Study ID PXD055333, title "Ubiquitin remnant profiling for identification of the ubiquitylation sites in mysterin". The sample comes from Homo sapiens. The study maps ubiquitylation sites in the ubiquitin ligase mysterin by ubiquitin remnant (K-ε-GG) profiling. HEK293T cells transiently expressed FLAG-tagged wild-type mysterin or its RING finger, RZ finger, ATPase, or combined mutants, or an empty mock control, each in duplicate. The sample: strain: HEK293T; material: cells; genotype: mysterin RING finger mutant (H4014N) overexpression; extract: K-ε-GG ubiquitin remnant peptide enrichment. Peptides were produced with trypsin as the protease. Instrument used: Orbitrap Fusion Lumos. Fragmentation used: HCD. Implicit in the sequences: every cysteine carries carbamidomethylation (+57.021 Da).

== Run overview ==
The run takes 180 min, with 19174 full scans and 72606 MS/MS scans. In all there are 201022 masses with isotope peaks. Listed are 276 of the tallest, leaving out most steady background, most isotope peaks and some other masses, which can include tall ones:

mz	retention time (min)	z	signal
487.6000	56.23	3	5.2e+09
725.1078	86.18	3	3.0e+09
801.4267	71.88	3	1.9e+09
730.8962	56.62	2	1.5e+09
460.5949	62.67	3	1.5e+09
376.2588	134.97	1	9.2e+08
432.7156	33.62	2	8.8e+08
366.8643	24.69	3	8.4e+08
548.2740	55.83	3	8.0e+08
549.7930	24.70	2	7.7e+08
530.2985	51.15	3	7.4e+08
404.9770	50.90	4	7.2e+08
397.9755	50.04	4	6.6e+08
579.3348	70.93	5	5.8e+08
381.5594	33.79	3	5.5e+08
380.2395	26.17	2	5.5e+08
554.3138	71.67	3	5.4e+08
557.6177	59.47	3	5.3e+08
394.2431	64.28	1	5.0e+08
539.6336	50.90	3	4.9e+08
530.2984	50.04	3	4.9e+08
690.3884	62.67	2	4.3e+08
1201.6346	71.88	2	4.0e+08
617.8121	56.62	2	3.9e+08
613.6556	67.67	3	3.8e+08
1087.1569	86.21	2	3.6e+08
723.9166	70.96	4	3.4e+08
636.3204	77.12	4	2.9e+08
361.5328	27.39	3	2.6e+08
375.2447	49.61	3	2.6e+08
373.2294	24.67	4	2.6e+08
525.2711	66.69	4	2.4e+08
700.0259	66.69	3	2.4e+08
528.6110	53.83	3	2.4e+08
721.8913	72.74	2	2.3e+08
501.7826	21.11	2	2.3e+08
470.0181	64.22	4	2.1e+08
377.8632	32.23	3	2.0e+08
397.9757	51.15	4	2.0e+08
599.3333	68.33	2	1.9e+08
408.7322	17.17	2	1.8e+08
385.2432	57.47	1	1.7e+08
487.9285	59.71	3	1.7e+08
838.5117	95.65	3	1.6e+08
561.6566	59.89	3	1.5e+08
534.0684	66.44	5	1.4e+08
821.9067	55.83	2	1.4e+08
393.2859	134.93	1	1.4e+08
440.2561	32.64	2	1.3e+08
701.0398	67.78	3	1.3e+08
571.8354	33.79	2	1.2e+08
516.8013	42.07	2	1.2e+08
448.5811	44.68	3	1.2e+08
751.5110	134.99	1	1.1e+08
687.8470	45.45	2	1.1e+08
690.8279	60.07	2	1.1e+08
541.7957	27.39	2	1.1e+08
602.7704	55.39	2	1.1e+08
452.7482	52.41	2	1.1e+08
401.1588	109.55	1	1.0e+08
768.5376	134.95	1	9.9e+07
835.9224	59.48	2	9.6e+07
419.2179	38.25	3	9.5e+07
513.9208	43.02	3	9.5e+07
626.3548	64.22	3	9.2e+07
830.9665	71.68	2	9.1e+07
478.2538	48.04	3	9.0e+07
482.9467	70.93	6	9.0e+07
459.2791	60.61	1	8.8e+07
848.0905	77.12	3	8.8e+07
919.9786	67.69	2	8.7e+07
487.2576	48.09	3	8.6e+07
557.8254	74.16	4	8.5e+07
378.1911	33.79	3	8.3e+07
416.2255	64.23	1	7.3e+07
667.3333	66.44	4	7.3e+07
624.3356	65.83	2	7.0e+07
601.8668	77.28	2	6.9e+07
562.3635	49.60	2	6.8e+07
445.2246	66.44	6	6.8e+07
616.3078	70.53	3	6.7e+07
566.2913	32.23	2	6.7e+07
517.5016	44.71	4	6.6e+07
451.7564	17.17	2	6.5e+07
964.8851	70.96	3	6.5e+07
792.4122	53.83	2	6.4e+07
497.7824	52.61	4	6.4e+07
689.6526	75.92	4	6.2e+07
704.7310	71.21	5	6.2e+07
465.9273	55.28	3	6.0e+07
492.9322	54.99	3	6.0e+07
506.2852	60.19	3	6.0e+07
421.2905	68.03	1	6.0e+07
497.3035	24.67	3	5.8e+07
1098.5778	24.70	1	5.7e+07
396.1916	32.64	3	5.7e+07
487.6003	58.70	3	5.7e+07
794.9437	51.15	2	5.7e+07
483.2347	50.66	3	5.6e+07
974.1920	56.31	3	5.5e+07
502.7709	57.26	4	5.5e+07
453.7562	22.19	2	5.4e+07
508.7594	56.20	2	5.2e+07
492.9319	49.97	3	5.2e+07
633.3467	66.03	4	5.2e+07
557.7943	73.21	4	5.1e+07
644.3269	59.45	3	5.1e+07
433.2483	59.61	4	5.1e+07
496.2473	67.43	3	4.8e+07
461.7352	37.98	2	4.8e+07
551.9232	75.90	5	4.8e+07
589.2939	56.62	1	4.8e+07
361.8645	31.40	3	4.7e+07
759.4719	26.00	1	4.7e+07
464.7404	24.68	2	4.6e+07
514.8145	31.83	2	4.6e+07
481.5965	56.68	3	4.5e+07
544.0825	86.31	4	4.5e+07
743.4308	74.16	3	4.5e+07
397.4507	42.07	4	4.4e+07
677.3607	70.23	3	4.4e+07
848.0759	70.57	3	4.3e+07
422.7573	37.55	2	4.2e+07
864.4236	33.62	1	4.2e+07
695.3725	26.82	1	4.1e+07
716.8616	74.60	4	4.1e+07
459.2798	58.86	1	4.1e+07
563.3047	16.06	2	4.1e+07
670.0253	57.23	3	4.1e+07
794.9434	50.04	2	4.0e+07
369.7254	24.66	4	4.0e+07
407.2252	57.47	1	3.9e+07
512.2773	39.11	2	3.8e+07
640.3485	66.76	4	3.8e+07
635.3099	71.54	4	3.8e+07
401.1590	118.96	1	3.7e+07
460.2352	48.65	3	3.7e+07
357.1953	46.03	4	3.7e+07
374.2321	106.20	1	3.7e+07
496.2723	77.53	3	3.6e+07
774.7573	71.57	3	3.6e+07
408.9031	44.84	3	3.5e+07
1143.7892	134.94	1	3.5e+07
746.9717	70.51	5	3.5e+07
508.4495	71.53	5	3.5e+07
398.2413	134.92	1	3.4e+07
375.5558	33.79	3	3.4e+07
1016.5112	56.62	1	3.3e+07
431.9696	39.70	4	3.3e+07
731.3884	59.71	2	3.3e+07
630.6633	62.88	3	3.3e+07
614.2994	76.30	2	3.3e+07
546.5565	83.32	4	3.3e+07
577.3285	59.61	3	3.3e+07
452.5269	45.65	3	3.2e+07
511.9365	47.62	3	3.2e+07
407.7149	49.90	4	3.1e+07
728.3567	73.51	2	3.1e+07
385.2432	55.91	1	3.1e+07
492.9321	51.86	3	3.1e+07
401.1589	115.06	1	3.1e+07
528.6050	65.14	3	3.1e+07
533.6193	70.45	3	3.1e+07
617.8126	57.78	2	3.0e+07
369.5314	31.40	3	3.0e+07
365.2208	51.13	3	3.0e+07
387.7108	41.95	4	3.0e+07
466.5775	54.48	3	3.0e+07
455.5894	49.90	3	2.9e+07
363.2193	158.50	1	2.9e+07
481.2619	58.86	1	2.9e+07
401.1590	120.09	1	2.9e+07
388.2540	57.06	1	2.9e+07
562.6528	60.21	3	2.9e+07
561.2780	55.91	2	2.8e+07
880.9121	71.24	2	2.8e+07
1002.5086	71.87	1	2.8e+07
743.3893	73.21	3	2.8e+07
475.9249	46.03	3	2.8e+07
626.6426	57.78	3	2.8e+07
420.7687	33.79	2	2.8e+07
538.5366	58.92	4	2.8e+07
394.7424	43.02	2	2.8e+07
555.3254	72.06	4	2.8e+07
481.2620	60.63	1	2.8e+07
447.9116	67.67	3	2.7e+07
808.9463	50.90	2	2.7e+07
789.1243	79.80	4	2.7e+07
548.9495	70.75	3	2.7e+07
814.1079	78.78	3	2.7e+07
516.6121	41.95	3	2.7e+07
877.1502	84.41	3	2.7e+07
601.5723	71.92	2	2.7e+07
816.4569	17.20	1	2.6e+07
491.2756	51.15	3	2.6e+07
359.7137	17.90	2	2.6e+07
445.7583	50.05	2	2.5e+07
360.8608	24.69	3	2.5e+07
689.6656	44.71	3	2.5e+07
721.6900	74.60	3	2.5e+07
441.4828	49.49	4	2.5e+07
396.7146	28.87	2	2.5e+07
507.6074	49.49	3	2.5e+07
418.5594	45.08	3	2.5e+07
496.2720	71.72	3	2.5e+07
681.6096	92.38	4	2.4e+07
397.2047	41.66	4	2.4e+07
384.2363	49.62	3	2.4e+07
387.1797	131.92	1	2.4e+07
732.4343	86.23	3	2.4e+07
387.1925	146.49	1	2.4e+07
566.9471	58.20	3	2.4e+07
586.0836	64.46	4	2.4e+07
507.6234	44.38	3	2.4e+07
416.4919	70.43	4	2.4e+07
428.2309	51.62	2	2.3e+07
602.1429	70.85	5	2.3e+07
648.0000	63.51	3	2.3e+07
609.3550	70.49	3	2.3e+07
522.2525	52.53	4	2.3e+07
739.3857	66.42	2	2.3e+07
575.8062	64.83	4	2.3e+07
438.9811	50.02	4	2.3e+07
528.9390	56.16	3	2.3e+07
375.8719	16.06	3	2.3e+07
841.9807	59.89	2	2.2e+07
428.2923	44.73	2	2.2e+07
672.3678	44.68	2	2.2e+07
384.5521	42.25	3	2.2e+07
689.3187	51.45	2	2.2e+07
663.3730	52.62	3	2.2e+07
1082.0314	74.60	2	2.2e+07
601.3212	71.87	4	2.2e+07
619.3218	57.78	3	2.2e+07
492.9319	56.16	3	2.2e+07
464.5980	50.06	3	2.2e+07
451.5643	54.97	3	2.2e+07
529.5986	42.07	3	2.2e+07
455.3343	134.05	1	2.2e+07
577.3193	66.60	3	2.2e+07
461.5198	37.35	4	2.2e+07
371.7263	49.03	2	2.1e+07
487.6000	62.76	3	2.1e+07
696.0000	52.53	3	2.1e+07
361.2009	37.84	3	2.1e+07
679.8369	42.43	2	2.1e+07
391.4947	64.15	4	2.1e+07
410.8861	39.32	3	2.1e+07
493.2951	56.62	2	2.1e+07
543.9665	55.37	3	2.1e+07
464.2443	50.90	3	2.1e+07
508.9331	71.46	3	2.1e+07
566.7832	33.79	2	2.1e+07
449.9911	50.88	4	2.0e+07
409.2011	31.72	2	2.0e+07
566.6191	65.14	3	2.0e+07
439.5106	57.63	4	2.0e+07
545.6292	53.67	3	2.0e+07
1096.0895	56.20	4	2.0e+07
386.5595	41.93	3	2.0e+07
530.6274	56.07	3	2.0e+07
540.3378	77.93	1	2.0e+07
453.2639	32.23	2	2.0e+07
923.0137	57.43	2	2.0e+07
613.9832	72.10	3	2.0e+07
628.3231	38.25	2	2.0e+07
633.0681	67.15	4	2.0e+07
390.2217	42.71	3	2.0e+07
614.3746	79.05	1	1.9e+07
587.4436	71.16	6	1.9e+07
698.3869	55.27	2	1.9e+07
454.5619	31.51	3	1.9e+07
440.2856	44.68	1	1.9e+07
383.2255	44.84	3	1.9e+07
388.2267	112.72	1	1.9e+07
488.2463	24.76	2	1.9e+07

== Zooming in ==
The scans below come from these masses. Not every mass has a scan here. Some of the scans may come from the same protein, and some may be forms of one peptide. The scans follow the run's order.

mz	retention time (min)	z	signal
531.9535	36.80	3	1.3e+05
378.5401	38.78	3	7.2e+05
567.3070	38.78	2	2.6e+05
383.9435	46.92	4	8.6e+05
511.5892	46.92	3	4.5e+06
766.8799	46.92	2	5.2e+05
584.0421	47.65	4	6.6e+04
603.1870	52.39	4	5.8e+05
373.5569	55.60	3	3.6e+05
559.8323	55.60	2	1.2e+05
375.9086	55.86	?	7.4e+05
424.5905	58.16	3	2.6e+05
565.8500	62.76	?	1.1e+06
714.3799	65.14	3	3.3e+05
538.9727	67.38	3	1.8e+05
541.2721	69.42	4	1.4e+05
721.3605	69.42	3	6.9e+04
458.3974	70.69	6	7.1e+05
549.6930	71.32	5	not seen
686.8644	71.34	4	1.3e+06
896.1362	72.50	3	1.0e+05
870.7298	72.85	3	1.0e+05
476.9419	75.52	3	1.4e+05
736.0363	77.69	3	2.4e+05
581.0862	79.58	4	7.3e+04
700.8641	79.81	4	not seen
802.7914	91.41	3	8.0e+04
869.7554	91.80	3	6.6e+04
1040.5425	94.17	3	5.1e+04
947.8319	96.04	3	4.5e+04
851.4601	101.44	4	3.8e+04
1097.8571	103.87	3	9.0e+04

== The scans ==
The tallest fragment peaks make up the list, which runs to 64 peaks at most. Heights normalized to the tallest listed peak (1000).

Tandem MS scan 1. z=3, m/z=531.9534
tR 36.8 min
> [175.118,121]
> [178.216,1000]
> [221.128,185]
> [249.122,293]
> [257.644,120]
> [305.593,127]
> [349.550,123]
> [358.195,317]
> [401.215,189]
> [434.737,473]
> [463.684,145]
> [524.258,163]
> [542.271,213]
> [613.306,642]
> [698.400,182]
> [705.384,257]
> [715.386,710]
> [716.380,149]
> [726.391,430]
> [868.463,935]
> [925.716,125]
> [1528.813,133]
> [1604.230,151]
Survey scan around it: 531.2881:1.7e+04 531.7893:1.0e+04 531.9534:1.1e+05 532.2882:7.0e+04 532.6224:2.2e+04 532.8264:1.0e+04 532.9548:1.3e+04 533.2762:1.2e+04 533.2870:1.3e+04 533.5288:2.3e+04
Assignment: RSPGGSALPK[+114.0429]QPER
How sure: 90%
Source protein: Transmembrane protein 127 (TMEM127, O75204)
Identified fragments:
| m/z | ion |
|---|---|
| 175.118 | y1 |
| 401.215 | y3 |
| 434.737 | y6^2 |
| 524.258 | b6-H2O |
| 542.271 | b6 |
| 613.306 | b7 |
| 698.400 | a8 |
| 726.391 | b8 |
| 868.463 | y6 |

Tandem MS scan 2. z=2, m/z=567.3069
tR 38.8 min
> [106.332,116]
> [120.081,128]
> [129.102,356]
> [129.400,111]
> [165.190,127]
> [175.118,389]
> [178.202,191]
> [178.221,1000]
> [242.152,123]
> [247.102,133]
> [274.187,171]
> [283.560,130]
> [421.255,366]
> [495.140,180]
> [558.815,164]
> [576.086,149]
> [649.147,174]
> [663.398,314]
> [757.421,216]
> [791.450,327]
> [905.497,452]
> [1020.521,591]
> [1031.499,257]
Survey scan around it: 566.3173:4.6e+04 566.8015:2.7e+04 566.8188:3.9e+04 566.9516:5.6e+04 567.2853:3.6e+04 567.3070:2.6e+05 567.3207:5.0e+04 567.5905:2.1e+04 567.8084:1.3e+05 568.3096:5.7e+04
Assignment: IDNQK[+114.0429]FVR
How sure: 99%
Source protein: RNA ligase 1 (RLIG1, Q8N999)
Identified fragments:
| m/z | ion |
|---|---|
| 120.081 | immonium F |
| 175.118 | y1 |
| 274.187 | y2 |
| 421.255 | y3 |
| 663.398 | y4 |
| 791.450 | y5 |
| 905.497 | y6 |
| 1020.521 | y7 |

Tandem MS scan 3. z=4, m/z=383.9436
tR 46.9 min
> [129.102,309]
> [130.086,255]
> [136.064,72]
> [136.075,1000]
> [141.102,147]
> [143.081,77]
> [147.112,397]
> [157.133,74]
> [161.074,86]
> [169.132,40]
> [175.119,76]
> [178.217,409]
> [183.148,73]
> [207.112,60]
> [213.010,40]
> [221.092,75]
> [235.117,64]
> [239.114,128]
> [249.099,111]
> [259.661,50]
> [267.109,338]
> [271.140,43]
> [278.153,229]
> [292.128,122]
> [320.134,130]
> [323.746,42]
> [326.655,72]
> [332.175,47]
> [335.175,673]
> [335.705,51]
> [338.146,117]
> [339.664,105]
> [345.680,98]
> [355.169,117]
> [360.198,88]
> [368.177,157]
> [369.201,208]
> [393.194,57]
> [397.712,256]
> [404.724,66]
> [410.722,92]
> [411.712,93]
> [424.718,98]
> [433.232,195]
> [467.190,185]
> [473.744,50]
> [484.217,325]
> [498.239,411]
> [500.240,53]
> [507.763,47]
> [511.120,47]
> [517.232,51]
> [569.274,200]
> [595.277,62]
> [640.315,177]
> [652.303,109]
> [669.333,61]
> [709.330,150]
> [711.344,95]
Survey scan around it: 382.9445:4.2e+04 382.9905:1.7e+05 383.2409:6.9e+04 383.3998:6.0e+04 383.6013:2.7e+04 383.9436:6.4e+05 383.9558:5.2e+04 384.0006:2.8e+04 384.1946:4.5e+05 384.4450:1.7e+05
Assignment: HEAEK[+114.0429]LAAAYGMK
How sure: 99%
Source protein: Ras-related protein Rab-39B (RAB39B, Q96DA2)
Identified fragments:
| m/z | ion |
|---|---|
| 129.102 | y1-H2O |
| 130.086 | y1-NH3 |
| 136.075 | immonium Y |
| 143.081 | internal AA |
| 147.112 | y1 |
| 221.092 | internal YG |
| 239.114 | a2 |
| 249.099 | b2-H2O |
| 267.109 | b2 |
| 278.153 | y2 |
| 292.128 | internal AYG |
| 320.134 | b3-H2O |
| 335.175 | y3 |
| 338.146 | b3 |
| 355.169 | b5^2 |
| 411.712 | b6^2 |
| 467.190 | b4 |
| 473.744 | b8-H2O^2 |
| 498.239 | y4 |
| 569.274 | y5 |
| 640.315 | y6 |
| 709.330 | b5 |
| 711.344 | y7 |

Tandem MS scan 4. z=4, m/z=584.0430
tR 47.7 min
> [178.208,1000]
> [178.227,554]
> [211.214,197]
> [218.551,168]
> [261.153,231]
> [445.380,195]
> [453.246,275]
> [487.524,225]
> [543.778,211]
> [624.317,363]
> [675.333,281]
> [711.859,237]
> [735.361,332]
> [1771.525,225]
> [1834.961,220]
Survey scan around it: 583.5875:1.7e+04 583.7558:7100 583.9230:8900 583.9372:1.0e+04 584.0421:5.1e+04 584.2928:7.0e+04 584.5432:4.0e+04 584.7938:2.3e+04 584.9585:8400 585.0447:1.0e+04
Assignment: FK[+114.0429]MDVHITPGTHASEHAVNK
How sure: 60%
Source protein: Cytosolic iron-sulfur assembly component 2B (CIAO2B, Q9Y3D0), if the peptide is right
Identified fragments:
| m/z | ion |
|---|---|
| 261.153 | y2 |
| 543.778 | b8^2 |
| 624.317 | y12^2 |
| 735.361 | b5 |

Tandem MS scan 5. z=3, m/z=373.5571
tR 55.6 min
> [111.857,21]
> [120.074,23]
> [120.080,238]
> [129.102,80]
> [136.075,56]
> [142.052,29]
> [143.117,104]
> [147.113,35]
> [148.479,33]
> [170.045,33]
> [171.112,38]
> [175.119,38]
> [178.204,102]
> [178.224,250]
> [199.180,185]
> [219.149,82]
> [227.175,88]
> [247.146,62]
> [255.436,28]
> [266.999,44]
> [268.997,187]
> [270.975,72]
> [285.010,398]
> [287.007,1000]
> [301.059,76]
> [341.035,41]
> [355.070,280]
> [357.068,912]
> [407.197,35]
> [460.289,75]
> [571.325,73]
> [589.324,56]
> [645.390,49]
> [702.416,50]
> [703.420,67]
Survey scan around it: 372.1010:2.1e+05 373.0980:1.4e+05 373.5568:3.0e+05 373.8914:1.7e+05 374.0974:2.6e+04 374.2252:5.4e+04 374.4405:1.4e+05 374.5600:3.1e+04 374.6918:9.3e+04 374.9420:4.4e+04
Assignment: VFGILEK[+114.0429]AK
How sure: 85%
Source protein: Phospholipid-transporting ATPase ABCA3 (ABCA3, Q99758)
Identified fragments:
| m/z | ion |
|---|---|
| 120.080 | immonium F |
| 129.102 | y1-H2O |
| 147.113 | y1 |
| 219.149 | a2 |
| 247.146 | b2 |
| 460.289 | y3 |
| 571.325 | y4-H2O |
| 589.324 | y4 |
| 702.416 | y5 |

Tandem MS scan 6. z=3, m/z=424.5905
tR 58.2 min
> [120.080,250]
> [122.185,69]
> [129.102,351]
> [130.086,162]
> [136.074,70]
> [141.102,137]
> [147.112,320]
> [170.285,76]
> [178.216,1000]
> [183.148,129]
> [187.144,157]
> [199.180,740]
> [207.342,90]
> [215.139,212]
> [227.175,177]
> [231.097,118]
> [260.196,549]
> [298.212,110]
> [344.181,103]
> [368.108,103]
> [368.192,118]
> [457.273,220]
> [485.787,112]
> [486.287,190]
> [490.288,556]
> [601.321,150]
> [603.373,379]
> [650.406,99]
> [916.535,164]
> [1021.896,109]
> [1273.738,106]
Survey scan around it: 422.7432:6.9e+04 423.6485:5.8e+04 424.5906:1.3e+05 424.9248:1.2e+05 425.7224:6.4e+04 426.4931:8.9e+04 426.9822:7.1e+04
Assignment: LLEAK[+114.0429]ITELK
How sure: 99%
Source protein: Syntaxin-binding protein 4 (STXBP4, Q6ZWJ1)
Identified fragments:
| m/z | ion |
|---|---|
| 129.102 | y1-H2O |
| 130.086 | y1-NH3 |
| 147.112 | y1 |
| 187.144 | internal IT-CO |
| 199.180 | a2 |
| 215.139 | internal IT |
| 227.175 | b2 |
| 231.097 | internal TE |
| 260.196 | y2 |
| 344.181 | internal ITE |
| 457.273 | internal K[+114.0429]IT |
| 490.288 | y4 |
| 603.373 | y5 |
| 916.535 | y7 |

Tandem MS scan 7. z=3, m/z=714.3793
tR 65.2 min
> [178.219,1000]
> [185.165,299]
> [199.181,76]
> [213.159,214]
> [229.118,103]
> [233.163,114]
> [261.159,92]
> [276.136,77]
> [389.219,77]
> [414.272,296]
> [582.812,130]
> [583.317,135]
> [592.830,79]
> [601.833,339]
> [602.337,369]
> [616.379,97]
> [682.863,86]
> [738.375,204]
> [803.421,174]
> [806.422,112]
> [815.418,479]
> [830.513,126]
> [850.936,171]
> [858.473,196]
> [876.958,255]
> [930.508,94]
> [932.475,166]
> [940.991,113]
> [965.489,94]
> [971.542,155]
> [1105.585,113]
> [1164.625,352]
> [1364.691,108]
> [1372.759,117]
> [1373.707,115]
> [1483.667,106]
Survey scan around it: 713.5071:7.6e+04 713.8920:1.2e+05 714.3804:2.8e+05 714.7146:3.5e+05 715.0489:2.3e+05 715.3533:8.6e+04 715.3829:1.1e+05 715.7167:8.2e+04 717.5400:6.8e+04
Assignment: LFQFLQAEPHNSLGK[+114.0429]AAR
How sure: 90%
Source protein: Enhancer of mRNA-decapping protein 4 (EDC4, Q6P2E9)
Identified fragments:
| m/z | ion |
|---|---|
| 233.163 | a2 |
| 261.159 | b2 |
| 389.219 | b3 |
| 582.812 | y10^2 |
| 583.317 | y10^2 M+1 |
| 682.863 | y12^2 |
| 738.375 | y13-NH3^2 |
| 803.421 | y14^2 |
| 876.958 | y15^2 |
| 930.508 | y8 |
| 932.475 | y16-NH3^2 |
| 940.991 | y16^2 |
| 1164.625 | y10 |
| 1364.691 | y12 |

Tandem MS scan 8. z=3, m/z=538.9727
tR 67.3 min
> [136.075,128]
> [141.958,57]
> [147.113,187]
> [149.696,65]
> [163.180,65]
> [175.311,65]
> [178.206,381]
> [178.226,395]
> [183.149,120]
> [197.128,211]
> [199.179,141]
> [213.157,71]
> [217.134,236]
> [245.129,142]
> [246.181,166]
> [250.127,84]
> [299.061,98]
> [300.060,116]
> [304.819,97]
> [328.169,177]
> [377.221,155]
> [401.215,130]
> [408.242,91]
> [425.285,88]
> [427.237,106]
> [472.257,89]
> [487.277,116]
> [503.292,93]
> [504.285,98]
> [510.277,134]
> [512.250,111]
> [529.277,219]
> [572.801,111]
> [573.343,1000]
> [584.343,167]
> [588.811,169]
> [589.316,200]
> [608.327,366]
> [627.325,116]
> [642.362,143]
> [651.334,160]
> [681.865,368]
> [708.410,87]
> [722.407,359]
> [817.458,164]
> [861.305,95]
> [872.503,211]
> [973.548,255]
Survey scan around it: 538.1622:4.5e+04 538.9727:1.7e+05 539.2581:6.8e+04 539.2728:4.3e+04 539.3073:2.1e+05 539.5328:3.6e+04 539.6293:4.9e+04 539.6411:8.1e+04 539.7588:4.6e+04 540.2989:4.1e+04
Assignment: PFLNGLTGK[+114.0429]PVMVK
How sure: 99%
Source protein: Small nuclear ribonucleoprotein F (SNRPF, P62306)
Identified fragments:
| m/z | ion |
|---|---|
| 147.113 | y1 |
| 217.134 | a2 |
| 245.129 | b2 |
| 246.181 | y2 |
| 328.169 | internal PVM |
| 377.221 | y3 |
| 401.215 | internal TGK[+114.0429] |
| 408.242 | y6^2 |
| 427.237 | internal PVMV |
| 472.257 | b4 |
| 487.277 | y8^2 |
| 512.250 | b5-NH3 |
| 529.277 | b5 |
| 573.343 | y5 |
| 642.362 | b6 |
| 872.503 | y7 |
| 973.548 | y8 |

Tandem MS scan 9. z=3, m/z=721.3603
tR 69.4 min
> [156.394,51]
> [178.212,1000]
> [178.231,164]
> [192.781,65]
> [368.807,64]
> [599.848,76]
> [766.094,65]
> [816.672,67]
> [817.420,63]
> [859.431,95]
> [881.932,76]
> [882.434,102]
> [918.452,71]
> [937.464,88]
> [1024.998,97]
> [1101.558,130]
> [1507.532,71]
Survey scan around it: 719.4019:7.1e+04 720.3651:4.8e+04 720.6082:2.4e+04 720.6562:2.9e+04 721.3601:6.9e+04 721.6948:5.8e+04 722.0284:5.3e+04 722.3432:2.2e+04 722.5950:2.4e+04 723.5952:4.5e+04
Assignment: LGTQEYLQQLESHMK[+114.0429]SR
How sure: 90%
Source protein: Enhancer of mRNA-decapping protein 4 (EDC4, Q6P2E9)
Identified fragments:
| m/z | ion |
|---|---|
| 817.420 | y12^2 |
| 859.431 | y6 |
| 881.932 | y13^2 |
| 882.434 | y13^2 M+1 |
| 937.464 | y14-NH3^2 |
| 1024.998 | y16^2 |
| 1101.558 | y8 |

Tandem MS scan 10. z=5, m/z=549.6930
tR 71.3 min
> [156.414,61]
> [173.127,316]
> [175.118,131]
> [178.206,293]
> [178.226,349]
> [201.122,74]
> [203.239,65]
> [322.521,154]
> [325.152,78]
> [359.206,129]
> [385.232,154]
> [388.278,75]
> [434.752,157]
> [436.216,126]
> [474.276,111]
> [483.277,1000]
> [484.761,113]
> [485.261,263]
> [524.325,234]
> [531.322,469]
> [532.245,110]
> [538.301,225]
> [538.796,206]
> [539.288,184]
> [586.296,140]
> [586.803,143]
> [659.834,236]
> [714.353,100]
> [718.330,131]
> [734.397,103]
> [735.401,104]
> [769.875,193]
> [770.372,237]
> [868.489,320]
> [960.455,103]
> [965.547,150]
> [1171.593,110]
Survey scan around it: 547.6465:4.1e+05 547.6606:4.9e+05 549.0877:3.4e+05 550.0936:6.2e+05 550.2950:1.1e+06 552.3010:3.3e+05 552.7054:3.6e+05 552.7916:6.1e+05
Assignment: K[+114.0429]LKDDQTLDFYGIQPGSTVHVLR
How sure: 70%
Other contenders: KLK[+114.0429]DDQTLDFYGIQPGSTVHVLR [15%]
Source protein: Ubiquitin-like protein 7 (UBL7, Q96S82)
Identified fragments for the leading candidate:
| m/z | ion |
|---|---|
| 173.127 | internal TV-CO |
| 175.118 | y1 |
| 201.122 | internal TV |
| 322.521 | y9^3 |
| 434.752 | y8^2 |
| 474.276 | y9-H2O^2 |
| 483.277 | y9^2 |
| 524.325 | y4 |
| 538.301 | y10-H2O^2 |
| 538.796 | y10-NH3^2 |
| 586.296 | b9^2 |
| 586.803 | b9^2 M+1 |
| 659.834 | b10^2 |
| 769.875 | b12^2 |
| 770.372 | b12^2 M+1 |
| 868.489 | y8 |
| 965.547 | y9 |
| 1171.593 | b9 |

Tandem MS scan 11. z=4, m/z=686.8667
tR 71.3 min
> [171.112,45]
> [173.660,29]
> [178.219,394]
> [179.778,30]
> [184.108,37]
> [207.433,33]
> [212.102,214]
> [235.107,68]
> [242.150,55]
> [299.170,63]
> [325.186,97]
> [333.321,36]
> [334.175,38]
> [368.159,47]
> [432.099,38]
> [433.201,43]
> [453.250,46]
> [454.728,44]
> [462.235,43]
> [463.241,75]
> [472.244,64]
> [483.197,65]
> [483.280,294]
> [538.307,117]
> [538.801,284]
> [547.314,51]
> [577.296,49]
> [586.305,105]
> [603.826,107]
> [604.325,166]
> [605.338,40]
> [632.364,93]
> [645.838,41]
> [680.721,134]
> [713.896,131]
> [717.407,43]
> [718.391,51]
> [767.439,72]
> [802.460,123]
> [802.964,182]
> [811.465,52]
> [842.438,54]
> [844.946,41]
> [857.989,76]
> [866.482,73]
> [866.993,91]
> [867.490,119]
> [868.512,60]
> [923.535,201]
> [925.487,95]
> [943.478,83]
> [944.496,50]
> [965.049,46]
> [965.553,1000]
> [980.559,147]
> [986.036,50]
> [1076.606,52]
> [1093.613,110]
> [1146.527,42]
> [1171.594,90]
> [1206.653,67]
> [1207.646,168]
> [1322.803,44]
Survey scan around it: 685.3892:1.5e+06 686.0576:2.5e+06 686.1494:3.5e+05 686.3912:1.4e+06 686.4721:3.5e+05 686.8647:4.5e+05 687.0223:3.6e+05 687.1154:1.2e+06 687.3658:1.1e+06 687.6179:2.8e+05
Assignment: K[+114.0429]LKDDQTLDFYGIQPGSTVHVLR
How sure: 85%
Other contenders: KLK[+114.0429]DDQTLDFYGIQPGSTVHVLR [15%]
Source protein: Ubiquitin-like protein 7 (UBL7, Q96S82)
Identified fragments for the leading candidate:
| m/z | ion |
|---|---|
| 171.112 | internal GI |
| 242.150 | y6^3 |
| 299.170 | internal GIQ |
| 334.175 | internal YGI |
| 368.159 | internal FYG |
| 462.235 | internal YGIQ |
| 463.241 | b7-H2O^2 |
| 472.244 | b7^2 |
| 483.280 | y9^2 |
| 538.307 | y10-H2O^2 |
| 538.801 | y10-NH3^2 |
| 547.314 | y10^2 |
| 577.296 | b9-H2O^2 |
| 586.305 | b9^2 |
| 632.364 | y12^2 |
| 713.896 | y13^2 |
| 811.465 | y7 |
| 842.438 | b6 |
| 844.946 | y15^2 |
| 868.512 | y8 |
| 925.487 | b7-H2O |
| 943.478 | b7 |
| 965.553 | y9 |
| 1076.606 | y10-NH3 |
| 1093.613 | y10 |
| 1171.594 | b9 |

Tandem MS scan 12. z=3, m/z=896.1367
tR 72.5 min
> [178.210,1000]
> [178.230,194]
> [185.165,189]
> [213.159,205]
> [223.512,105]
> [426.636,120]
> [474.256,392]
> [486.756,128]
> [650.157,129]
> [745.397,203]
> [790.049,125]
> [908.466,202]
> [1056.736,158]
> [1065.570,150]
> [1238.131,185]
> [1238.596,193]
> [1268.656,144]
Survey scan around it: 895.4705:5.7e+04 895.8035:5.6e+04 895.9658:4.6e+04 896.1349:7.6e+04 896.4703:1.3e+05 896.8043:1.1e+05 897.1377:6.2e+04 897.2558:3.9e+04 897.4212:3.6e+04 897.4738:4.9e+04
Assignment: VLATETVSHK[+114.0429]ALDADIYSAIPTEK
How sure: 60%
Source protein: RNA ligase 1 (RLIG1, Q8N999), if the peptide is right
Identified fragments:
| m/z | ion |
|---|---|
| 185.165 | a2 |
| 213.159 | b2 |
| 474.256 | y4 |
| 745.397 | y7 |
| 908.466 | y8 |

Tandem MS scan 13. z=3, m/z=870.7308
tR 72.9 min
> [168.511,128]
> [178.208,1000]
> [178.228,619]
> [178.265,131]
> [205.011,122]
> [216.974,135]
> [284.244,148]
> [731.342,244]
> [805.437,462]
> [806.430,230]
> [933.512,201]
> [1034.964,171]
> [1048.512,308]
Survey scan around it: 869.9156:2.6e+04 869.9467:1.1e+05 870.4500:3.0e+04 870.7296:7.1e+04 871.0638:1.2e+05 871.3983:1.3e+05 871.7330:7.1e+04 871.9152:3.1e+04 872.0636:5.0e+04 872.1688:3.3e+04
Assignment: VDGTCCYVTTYK[+114.0429]DQPYLWAR
How sure: 60%
Source protein: RNA ligase 1 (RLIG1, Q8N999), if the peptide is right
Identified fragments:
| m/z | ion |
|---|---|
| 805.437 | y6 |
| 933.512 | y7 |
| 1048.512 | y8 |

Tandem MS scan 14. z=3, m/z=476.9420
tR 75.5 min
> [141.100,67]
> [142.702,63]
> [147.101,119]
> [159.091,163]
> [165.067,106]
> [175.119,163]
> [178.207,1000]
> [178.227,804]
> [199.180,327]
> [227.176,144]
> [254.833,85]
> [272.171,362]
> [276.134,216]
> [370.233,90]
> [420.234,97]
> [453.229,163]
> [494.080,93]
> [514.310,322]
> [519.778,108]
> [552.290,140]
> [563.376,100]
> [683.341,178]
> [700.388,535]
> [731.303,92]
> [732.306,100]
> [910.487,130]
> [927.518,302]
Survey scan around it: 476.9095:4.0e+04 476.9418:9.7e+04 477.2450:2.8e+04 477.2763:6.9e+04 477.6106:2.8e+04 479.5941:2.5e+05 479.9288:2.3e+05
Assignment: LLFQNLWK[+114.0429]PR
How sure: 99%
Source protein: Eukaryotic translation initiation factor 4E type 2 (EIF4E2, O60573)
Identified fragments:
| m/z | ion |
|---|---|
| 159.091 | immonium W |
| 175.119 | y1 |
| 199.180 | a2 |
| 227.176 | b2 |
| 272.171 | y2 |
| 276.134 | internal FQ |
| 514.310 | y3 |
| 519.778 | y7-NH3^2 |
| 700.388 | y4 |
| 910.487 | y6-NH3 |
| 927.518 | y6 |

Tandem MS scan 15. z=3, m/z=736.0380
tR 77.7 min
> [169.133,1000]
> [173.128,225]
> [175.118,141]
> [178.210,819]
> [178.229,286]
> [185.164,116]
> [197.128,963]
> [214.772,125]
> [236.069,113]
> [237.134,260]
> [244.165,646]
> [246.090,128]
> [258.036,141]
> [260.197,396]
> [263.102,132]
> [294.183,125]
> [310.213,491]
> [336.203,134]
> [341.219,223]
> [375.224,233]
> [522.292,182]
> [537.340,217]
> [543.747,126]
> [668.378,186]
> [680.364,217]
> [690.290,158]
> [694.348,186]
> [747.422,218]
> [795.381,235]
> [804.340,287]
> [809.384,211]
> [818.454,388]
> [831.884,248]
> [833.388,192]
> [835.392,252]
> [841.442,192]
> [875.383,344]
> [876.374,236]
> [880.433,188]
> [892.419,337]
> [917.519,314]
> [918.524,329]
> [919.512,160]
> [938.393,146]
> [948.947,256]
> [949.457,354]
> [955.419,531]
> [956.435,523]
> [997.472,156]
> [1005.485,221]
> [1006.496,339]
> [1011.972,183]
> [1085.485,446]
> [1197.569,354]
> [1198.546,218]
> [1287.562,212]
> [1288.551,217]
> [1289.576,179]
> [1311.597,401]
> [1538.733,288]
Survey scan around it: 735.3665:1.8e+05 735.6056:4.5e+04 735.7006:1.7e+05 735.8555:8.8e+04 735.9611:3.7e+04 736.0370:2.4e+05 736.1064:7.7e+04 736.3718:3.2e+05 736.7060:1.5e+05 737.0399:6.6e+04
Assignment: PVIINMNLNK[+114.0429]CDSAFDIK
How sure: 99%
Source protein: RNA ligase 1 (RLIG1, Q8N999)
Identified fragments:
| m/z | ion |
|---|---|
| 169.133 | a2 |
| 197.128 | b2 |
| 246.090 | internal NM |
| 260.197 | y2 |
| 263.102 | internal FD |
| 310.213 | b3 |
| 341.219 | internal IIN |
| 375.224 | y3 |
| 522.292 | y4 |
| 537.340 | b5 |
| 668.378 | b6 |
| 680.364 | y6 |
| 795.381 | y7 |
| 835.392 | y13^2 |
| 892.419 | y14^2 |
| 938.393 | y8-NH3 |
| 948.947 | y15^2 |
| 949.457 | y15^2 M+1 |
| 955.419 | y8 |
| 1005.485 | y16^2 |
| 1197.569 | y9 |
| 1311.597 | y10 |
| 1538.733 | y12 |

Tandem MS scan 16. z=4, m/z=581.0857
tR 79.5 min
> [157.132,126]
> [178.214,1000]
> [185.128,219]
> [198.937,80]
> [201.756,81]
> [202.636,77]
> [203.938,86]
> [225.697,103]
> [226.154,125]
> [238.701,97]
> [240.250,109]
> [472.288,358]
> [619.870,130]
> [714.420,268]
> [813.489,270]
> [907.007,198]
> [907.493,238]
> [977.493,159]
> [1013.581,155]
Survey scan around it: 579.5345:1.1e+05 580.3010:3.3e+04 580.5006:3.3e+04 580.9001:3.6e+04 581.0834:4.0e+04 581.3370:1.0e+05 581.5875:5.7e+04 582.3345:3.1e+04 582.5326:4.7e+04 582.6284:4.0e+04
Assignment: IAVPKPPSIEEFSIVK[+114.0429]PISR
How sure: 90%
Source protein: Serine/threonine-protein kinase greatwall (MASTL, Q96GX5)
Identified fragments:
| m/z | ion |
|---|---|
| 157.132 | a2 |
| 185.128 | b2 |
| 472.288 | y4 |
| 714.420 | y5 |
| 813.489 | y6 |
| 907.007 | y15^2 |

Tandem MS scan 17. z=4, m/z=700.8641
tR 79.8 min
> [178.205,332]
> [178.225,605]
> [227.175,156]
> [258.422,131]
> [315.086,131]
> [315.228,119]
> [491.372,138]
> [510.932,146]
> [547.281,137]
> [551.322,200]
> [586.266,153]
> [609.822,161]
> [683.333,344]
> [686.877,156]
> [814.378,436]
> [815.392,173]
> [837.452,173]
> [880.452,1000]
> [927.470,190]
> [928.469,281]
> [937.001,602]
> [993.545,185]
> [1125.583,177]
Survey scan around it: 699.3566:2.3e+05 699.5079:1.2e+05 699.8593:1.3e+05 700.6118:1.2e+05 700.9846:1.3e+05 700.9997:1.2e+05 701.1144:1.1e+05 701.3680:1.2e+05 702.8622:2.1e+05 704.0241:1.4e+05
Assignment: DLKPDNMLISNEGHIK[+114.0429]LTDFGLSK with an M+1 precursor
How sure: 85%
Source protein: Serine/threonine-protein kinase greatwall (MASTL, Q96GX5)
Identified fragments:
| m/z | ion |
|---|---|
| 227.175 | internal LI |
| 551.322 | y5 |
| 683.333 | b6 |
| 686.877 | y11^2 |
| 814.378 | b7 |
| 880.452 | y15^2 |
| 927.470 | b8 |
| 928.469 | y16-NH3^2 |
| 937.001 | y16^2 |
| 993.545 | y17^2 |

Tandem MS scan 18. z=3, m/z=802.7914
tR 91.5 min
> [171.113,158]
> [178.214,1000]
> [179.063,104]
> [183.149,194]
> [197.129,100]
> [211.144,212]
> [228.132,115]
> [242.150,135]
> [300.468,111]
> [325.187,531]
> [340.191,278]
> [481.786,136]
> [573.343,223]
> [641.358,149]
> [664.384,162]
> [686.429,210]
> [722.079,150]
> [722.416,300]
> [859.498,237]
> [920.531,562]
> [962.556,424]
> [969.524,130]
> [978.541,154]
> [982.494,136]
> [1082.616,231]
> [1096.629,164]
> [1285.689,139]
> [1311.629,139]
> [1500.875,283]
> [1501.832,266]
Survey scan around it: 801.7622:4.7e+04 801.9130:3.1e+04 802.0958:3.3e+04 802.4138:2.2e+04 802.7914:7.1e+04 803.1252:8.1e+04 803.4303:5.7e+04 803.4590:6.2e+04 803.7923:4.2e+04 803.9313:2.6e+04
Assignment: [+42.0106]-SLPLNPK[+114.0429]PFLNGLTGKPVMVK
How sure: 90%
Source protein: Small nuclear ribonucleoprotein F (SNRPF, P62306)
Identified fragments:
| m/z | ion |
|---|---|
| 325.187 | internal PLN |
| 340.191 | b3 |
| 573.343 | y5 |
| 664.384 | internal PLNPK[+114.0429] |
| 722.079 | y19^3 |
| 722.416 | y19^3 M+1 |
| 859.498 | y8 |
| 920.531 | y16^2 |
| 1082.616 | y19^2 |
| 1500.875 | y14 |

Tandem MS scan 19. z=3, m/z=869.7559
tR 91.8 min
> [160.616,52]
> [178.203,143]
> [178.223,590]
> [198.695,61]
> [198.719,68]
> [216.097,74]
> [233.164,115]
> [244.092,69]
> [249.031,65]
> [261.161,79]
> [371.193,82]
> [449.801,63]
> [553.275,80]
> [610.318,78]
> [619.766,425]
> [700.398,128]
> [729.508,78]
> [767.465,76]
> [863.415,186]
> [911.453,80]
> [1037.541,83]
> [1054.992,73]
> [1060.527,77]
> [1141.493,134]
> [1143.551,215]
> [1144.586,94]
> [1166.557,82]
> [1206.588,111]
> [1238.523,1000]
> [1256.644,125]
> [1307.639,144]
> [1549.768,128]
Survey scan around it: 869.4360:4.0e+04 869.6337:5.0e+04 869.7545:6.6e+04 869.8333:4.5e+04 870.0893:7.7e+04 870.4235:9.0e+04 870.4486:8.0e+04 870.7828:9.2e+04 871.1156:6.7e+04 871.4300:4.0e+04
Assignment: NEGPLVYIQEIIPGGDCYK[+114.0429]DGR
How sure: 60%
Source protein: Syntaxin-binding protein 4 (STXBP4, Q6ZWJ1), if the peptide is right
Identified fragments:
| m/z | ion |
|---|---|
| 216.097 | a2 |
| 244.092 | b2 |
| 371.193 | internal IQE |
| 610.318 | b6 |
| 619.766 | y10^2 |
| 1143.551 | b10 |
| 1238.523 | y10 |
| 1256.644 | b11 |

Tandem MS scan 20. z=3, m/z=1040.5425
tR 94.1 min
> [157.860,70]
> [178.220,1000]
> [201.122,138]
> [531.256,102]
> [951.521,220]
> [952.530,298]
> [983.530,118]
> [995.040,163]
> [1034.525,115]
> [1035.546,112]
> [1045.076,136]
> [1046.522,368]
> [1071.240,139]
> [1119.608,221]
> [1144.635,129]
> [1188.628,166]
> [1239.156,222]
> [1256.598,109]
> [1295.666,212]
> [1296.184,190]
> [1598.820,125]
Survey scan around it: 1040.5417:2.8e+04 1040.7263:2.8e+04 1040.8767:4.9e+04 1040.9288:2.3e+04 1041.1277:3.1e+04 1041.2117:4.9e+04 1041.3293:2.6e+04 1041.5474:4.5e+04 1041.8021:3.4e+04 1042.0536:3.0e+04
Assignment: [+42.0106]-MNK[+114.0429]NTSTVVSPSLLEKDPAFQMITIAK
How sure: 60%
Source protein: Syntaxin-binding protein 4 (STXBP4, Q6ZWJ1), if the peptide is right
Identified fragments:
| m/z | ion |
|---|---|
| 201.122 | y2-NH3 |
| 951.521 | y8 |
| 995.040 | y18^2 |
| 1034.525 | parent-H2O^3 |
| 1119.608 | y10 |
| 1144.635 | y21^2 |

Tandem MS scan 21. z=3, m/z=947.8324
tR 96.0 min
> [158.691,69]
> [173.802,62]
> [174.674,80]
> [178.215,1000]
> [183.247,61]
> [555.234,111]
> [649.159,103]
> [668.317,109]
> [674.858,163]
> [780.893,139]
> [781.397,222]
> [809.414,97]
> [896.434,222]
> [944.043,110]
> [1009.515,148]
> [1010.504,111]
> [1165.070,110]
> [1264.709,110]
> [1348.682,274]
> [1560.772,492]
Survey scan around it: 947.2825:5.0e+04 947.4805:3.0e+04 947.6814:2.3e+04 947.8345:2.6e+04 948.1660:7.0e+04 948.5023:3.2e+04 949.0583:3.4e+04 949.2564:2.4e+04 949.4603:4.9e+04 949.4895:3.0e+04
Assignment: QLIAGK[+114.0429]LQESVPDPELIDLIYCGR
How sure: 90%
Source protein: Ubiquitin-like protein 7 (UBL7, Q96S82)
Identified fragments:
| m/z | ion |
|---|---|
| 555.234 | y4 |
| 668.317 | y5 |
| 674.858 | y11^2 |
| 780.893 | y13^2 |
| 781.397 | y6 |
| 896.434 | y7 |
| 1009.515 | y8 |
| 1264.709 | b11-NH3 |
| 1348.682 | y11 |
| 1560.772 | y13 |

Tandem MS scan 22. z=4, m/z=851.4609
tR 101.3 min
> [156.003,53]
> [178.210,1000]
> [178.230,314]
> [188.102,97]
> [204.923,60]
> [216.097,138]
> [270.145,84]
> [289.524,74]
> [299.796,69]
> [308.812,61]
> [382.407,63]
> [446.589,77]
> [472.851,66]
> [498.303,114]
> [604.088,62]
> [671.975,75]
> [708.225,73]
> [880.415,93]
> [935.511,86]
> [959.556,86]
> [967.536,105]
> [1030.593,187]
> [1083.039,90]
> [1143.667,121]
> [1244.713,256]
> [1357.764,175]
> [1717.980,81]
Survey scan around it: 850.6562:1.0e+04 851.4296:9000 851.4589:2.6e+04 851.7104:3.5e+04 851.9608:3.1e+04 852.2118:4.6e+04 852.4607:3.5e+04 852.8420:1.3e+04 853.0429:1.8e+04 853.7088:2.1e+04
Assignment: NTSTVVSPSLLEKDPAFQMITIAK[+114.0429]ETGLGLK
How sure: 60%
Source protein: Syntaxin-binding protein 4 (STXBP4, Q6ZWJ1), if the peptide is right
Identified fragments:
| m/z | ion |
|---|---|
| 188.102 | a2 |
| 216.097 | b2 |
| 959.556 | y8 |
| 967.536 | y26^3 |
| 1030.593 | y9 |
| 1143.667 | y10 |
| 1244.713 | y11 |
| 1357.764 | y24^2 |

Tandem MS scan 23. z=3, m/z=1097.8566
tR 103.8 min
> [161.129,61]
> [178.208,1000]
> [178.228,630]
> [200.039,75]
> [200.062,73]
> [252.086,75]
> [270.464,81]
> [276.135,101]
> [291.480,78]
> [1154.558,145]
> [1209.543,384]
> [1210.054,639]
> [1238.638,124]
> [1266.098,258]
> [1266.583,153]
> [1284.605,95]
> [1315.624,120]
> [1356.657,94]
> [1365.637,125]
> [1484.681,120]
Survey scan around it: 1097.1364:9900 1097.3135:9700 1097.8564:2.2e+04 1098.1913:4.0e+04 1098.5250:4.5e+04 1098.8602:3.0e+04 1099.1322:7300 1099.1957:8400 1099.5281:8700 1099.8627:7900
Assignment: EAFQSVVLPAFEK[+114.0429]SCQAMFQQINDSFR
How sure: 60%
Source protein: Enhancer of mRNA-decapping protein 4 (EDC4, Q6P2E9), if the peptide is right
Identified fragments:
| m/z | ion |
|---|---|
| 1154.558 | y9 |
| 1209.543 | y19^2 |
| 1210.054 | y19^2 M+1 |
| 1266.098 | y20^2 |
| 1315.624 | y21^2 |
| 1356.657 | y11 |
| 1484.681 | y12 |

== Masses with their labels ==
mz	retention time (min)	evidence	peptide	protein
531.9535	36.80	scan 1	RSPGGSALPK[+114.0429]QPER	TMEM127
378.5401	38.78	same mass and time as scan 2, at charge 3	IDNQK[+114.0429]FVR	RLIG1
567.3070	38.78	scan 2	IDNQK[+114.0429]FVR	RLIG1
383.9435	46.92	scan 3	HEAEK[+114.0429]LAAAYGMK	RAB39B
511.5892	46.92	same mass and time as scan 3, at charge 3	HEAEK[+114.0429]LAAAYGMK	RAB39B
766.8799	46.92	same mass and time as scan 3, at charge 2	HEAEK[+114.0429]LAAAYGMK	RAB39B
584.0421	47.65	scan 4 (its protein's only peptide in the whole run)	FK[+114.0429]MDVHITPGTHASEHAVNK (uncertain)	CIAO2B, if the peptide is right (rests on one peptide)
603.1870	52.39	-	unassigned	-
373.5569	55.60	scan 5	VFGILEK[+114.0429]AK	ABCA3
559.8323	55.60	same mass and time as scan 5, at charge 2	VFGILEK[+114.0429]AK	ABCA3
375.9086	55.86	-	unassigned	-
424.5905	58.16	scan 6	LLEAK[+114.0429]ITELK	STXBP4
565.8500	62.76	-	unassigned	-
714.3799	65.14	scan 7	LFQFLQAEPHNSLGK[+114.0429]AAR	EDC4
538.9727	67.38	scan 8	PFLNGLTGK[+114.0429]PVMVK	SNRPF
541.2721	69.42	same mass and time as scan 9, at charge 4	LGTQEYLQQLESHMK[+114.0429]SR	EDC4
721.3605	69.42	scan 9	LGTQEYLQQLESHMK[+114.0429]SR	EDC4
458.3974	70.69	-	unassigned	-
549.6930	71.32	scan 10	K[+114.0429]LKDDQTLDFYGIQPGSTVHVLR (site uncertain)	UBL7
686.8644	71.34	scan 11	K[+114.0429]LKDDQTLDFYGIQPGSTVHVLR (site uncertain)	UBL7
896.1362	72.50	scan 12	VLATETVSHK[+114.0429]ALDADIYSAIPTEK (uncertain)	RLIG1, if the peptide is right
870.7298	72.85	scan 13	VDGTCCYVTTYK[+114.0429]DQPYLWAR (uncertain)	RLIG1, if the peptide is right
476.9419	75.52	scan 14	LLFQNLWK[+114.0429]PR	EIF4E2
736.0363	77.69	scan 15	PVIINMNLNK[+114.0429]CDSAFDIK	RLIG1
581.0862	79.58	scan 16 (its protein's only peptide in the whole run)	IAVPKPPSIEEFSIVK[+114.0429]PISR	MASTL (rests on one peptide)
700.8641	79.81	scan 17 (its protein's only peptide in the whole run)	DLKPDNMLISNEGHIK[+114.0429]LTDFGLSK with an M+1 precursor	MASTL (rests on one peptide)
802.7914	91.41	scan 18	[+42.0106]-SLPLNPK[+114.0429]PFLNGLTGKPVMVK	SNRPF
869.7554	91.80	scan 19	NEGPLVYIQEIIPGGDCYK[+114.0429]DGR (uncertain)	STXBP4, if the peptide is right
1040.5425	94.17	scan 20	[+42.0106]-MNK[+114.0429]NTSTVVSPSLLEKDPAFQMITIAK (uncertain)	STXBP4, if the peptide is right
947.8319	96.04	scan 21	QLIAGK[+114.0429]LQESVPDPELIDLIYCGR	UBL7
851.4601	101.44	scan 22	NTSTVVSPSLLEKDPAFQMITIAK[+114.0429]ETGLGLK (uncertain)	STXBP4, if the peptide is right
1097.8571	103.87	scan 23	EAFQSVVLPAFEK[+114.0429]SCQAMFQQINDSFR (uncertain)	EDC4, if the peptide is right

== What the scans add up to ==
- Scans 2 and 15: 2 peptides of RNA ligase 1 (RLIG1, Q8N999). These scans cover residues 284-301 and 310-317 of its 325 residues. Scans 12 and 13 may belong here too.
- Scans 7 and 9: 2 peptides of Enhancer of mRNA-decapping protein 4 (EDC4, Q6P2E9). These scans cover residues 1143-1159 and 1369-1386 of its 1401 residues. Scan 23 may belong here too.
- Scans 8 and 18: 2 peptides of Small nuclear ribonucleoprotein F (SNRPF, P62306). These scans cover residues 2-22 of its 86 residues.
- Scans 10, 11 and 21: 2 peptides of Ubiquitin-like protein 7 (UBL7, Q96S82). These scans cover residues 45-91 of its 380 residues.
- Scans 16 and 17: 2 peptides of Serine/threonine-protein kinase greatwall (MASTL, Q96GX5). These scans cover residues 24-43 and 156-179 of its 879 residues.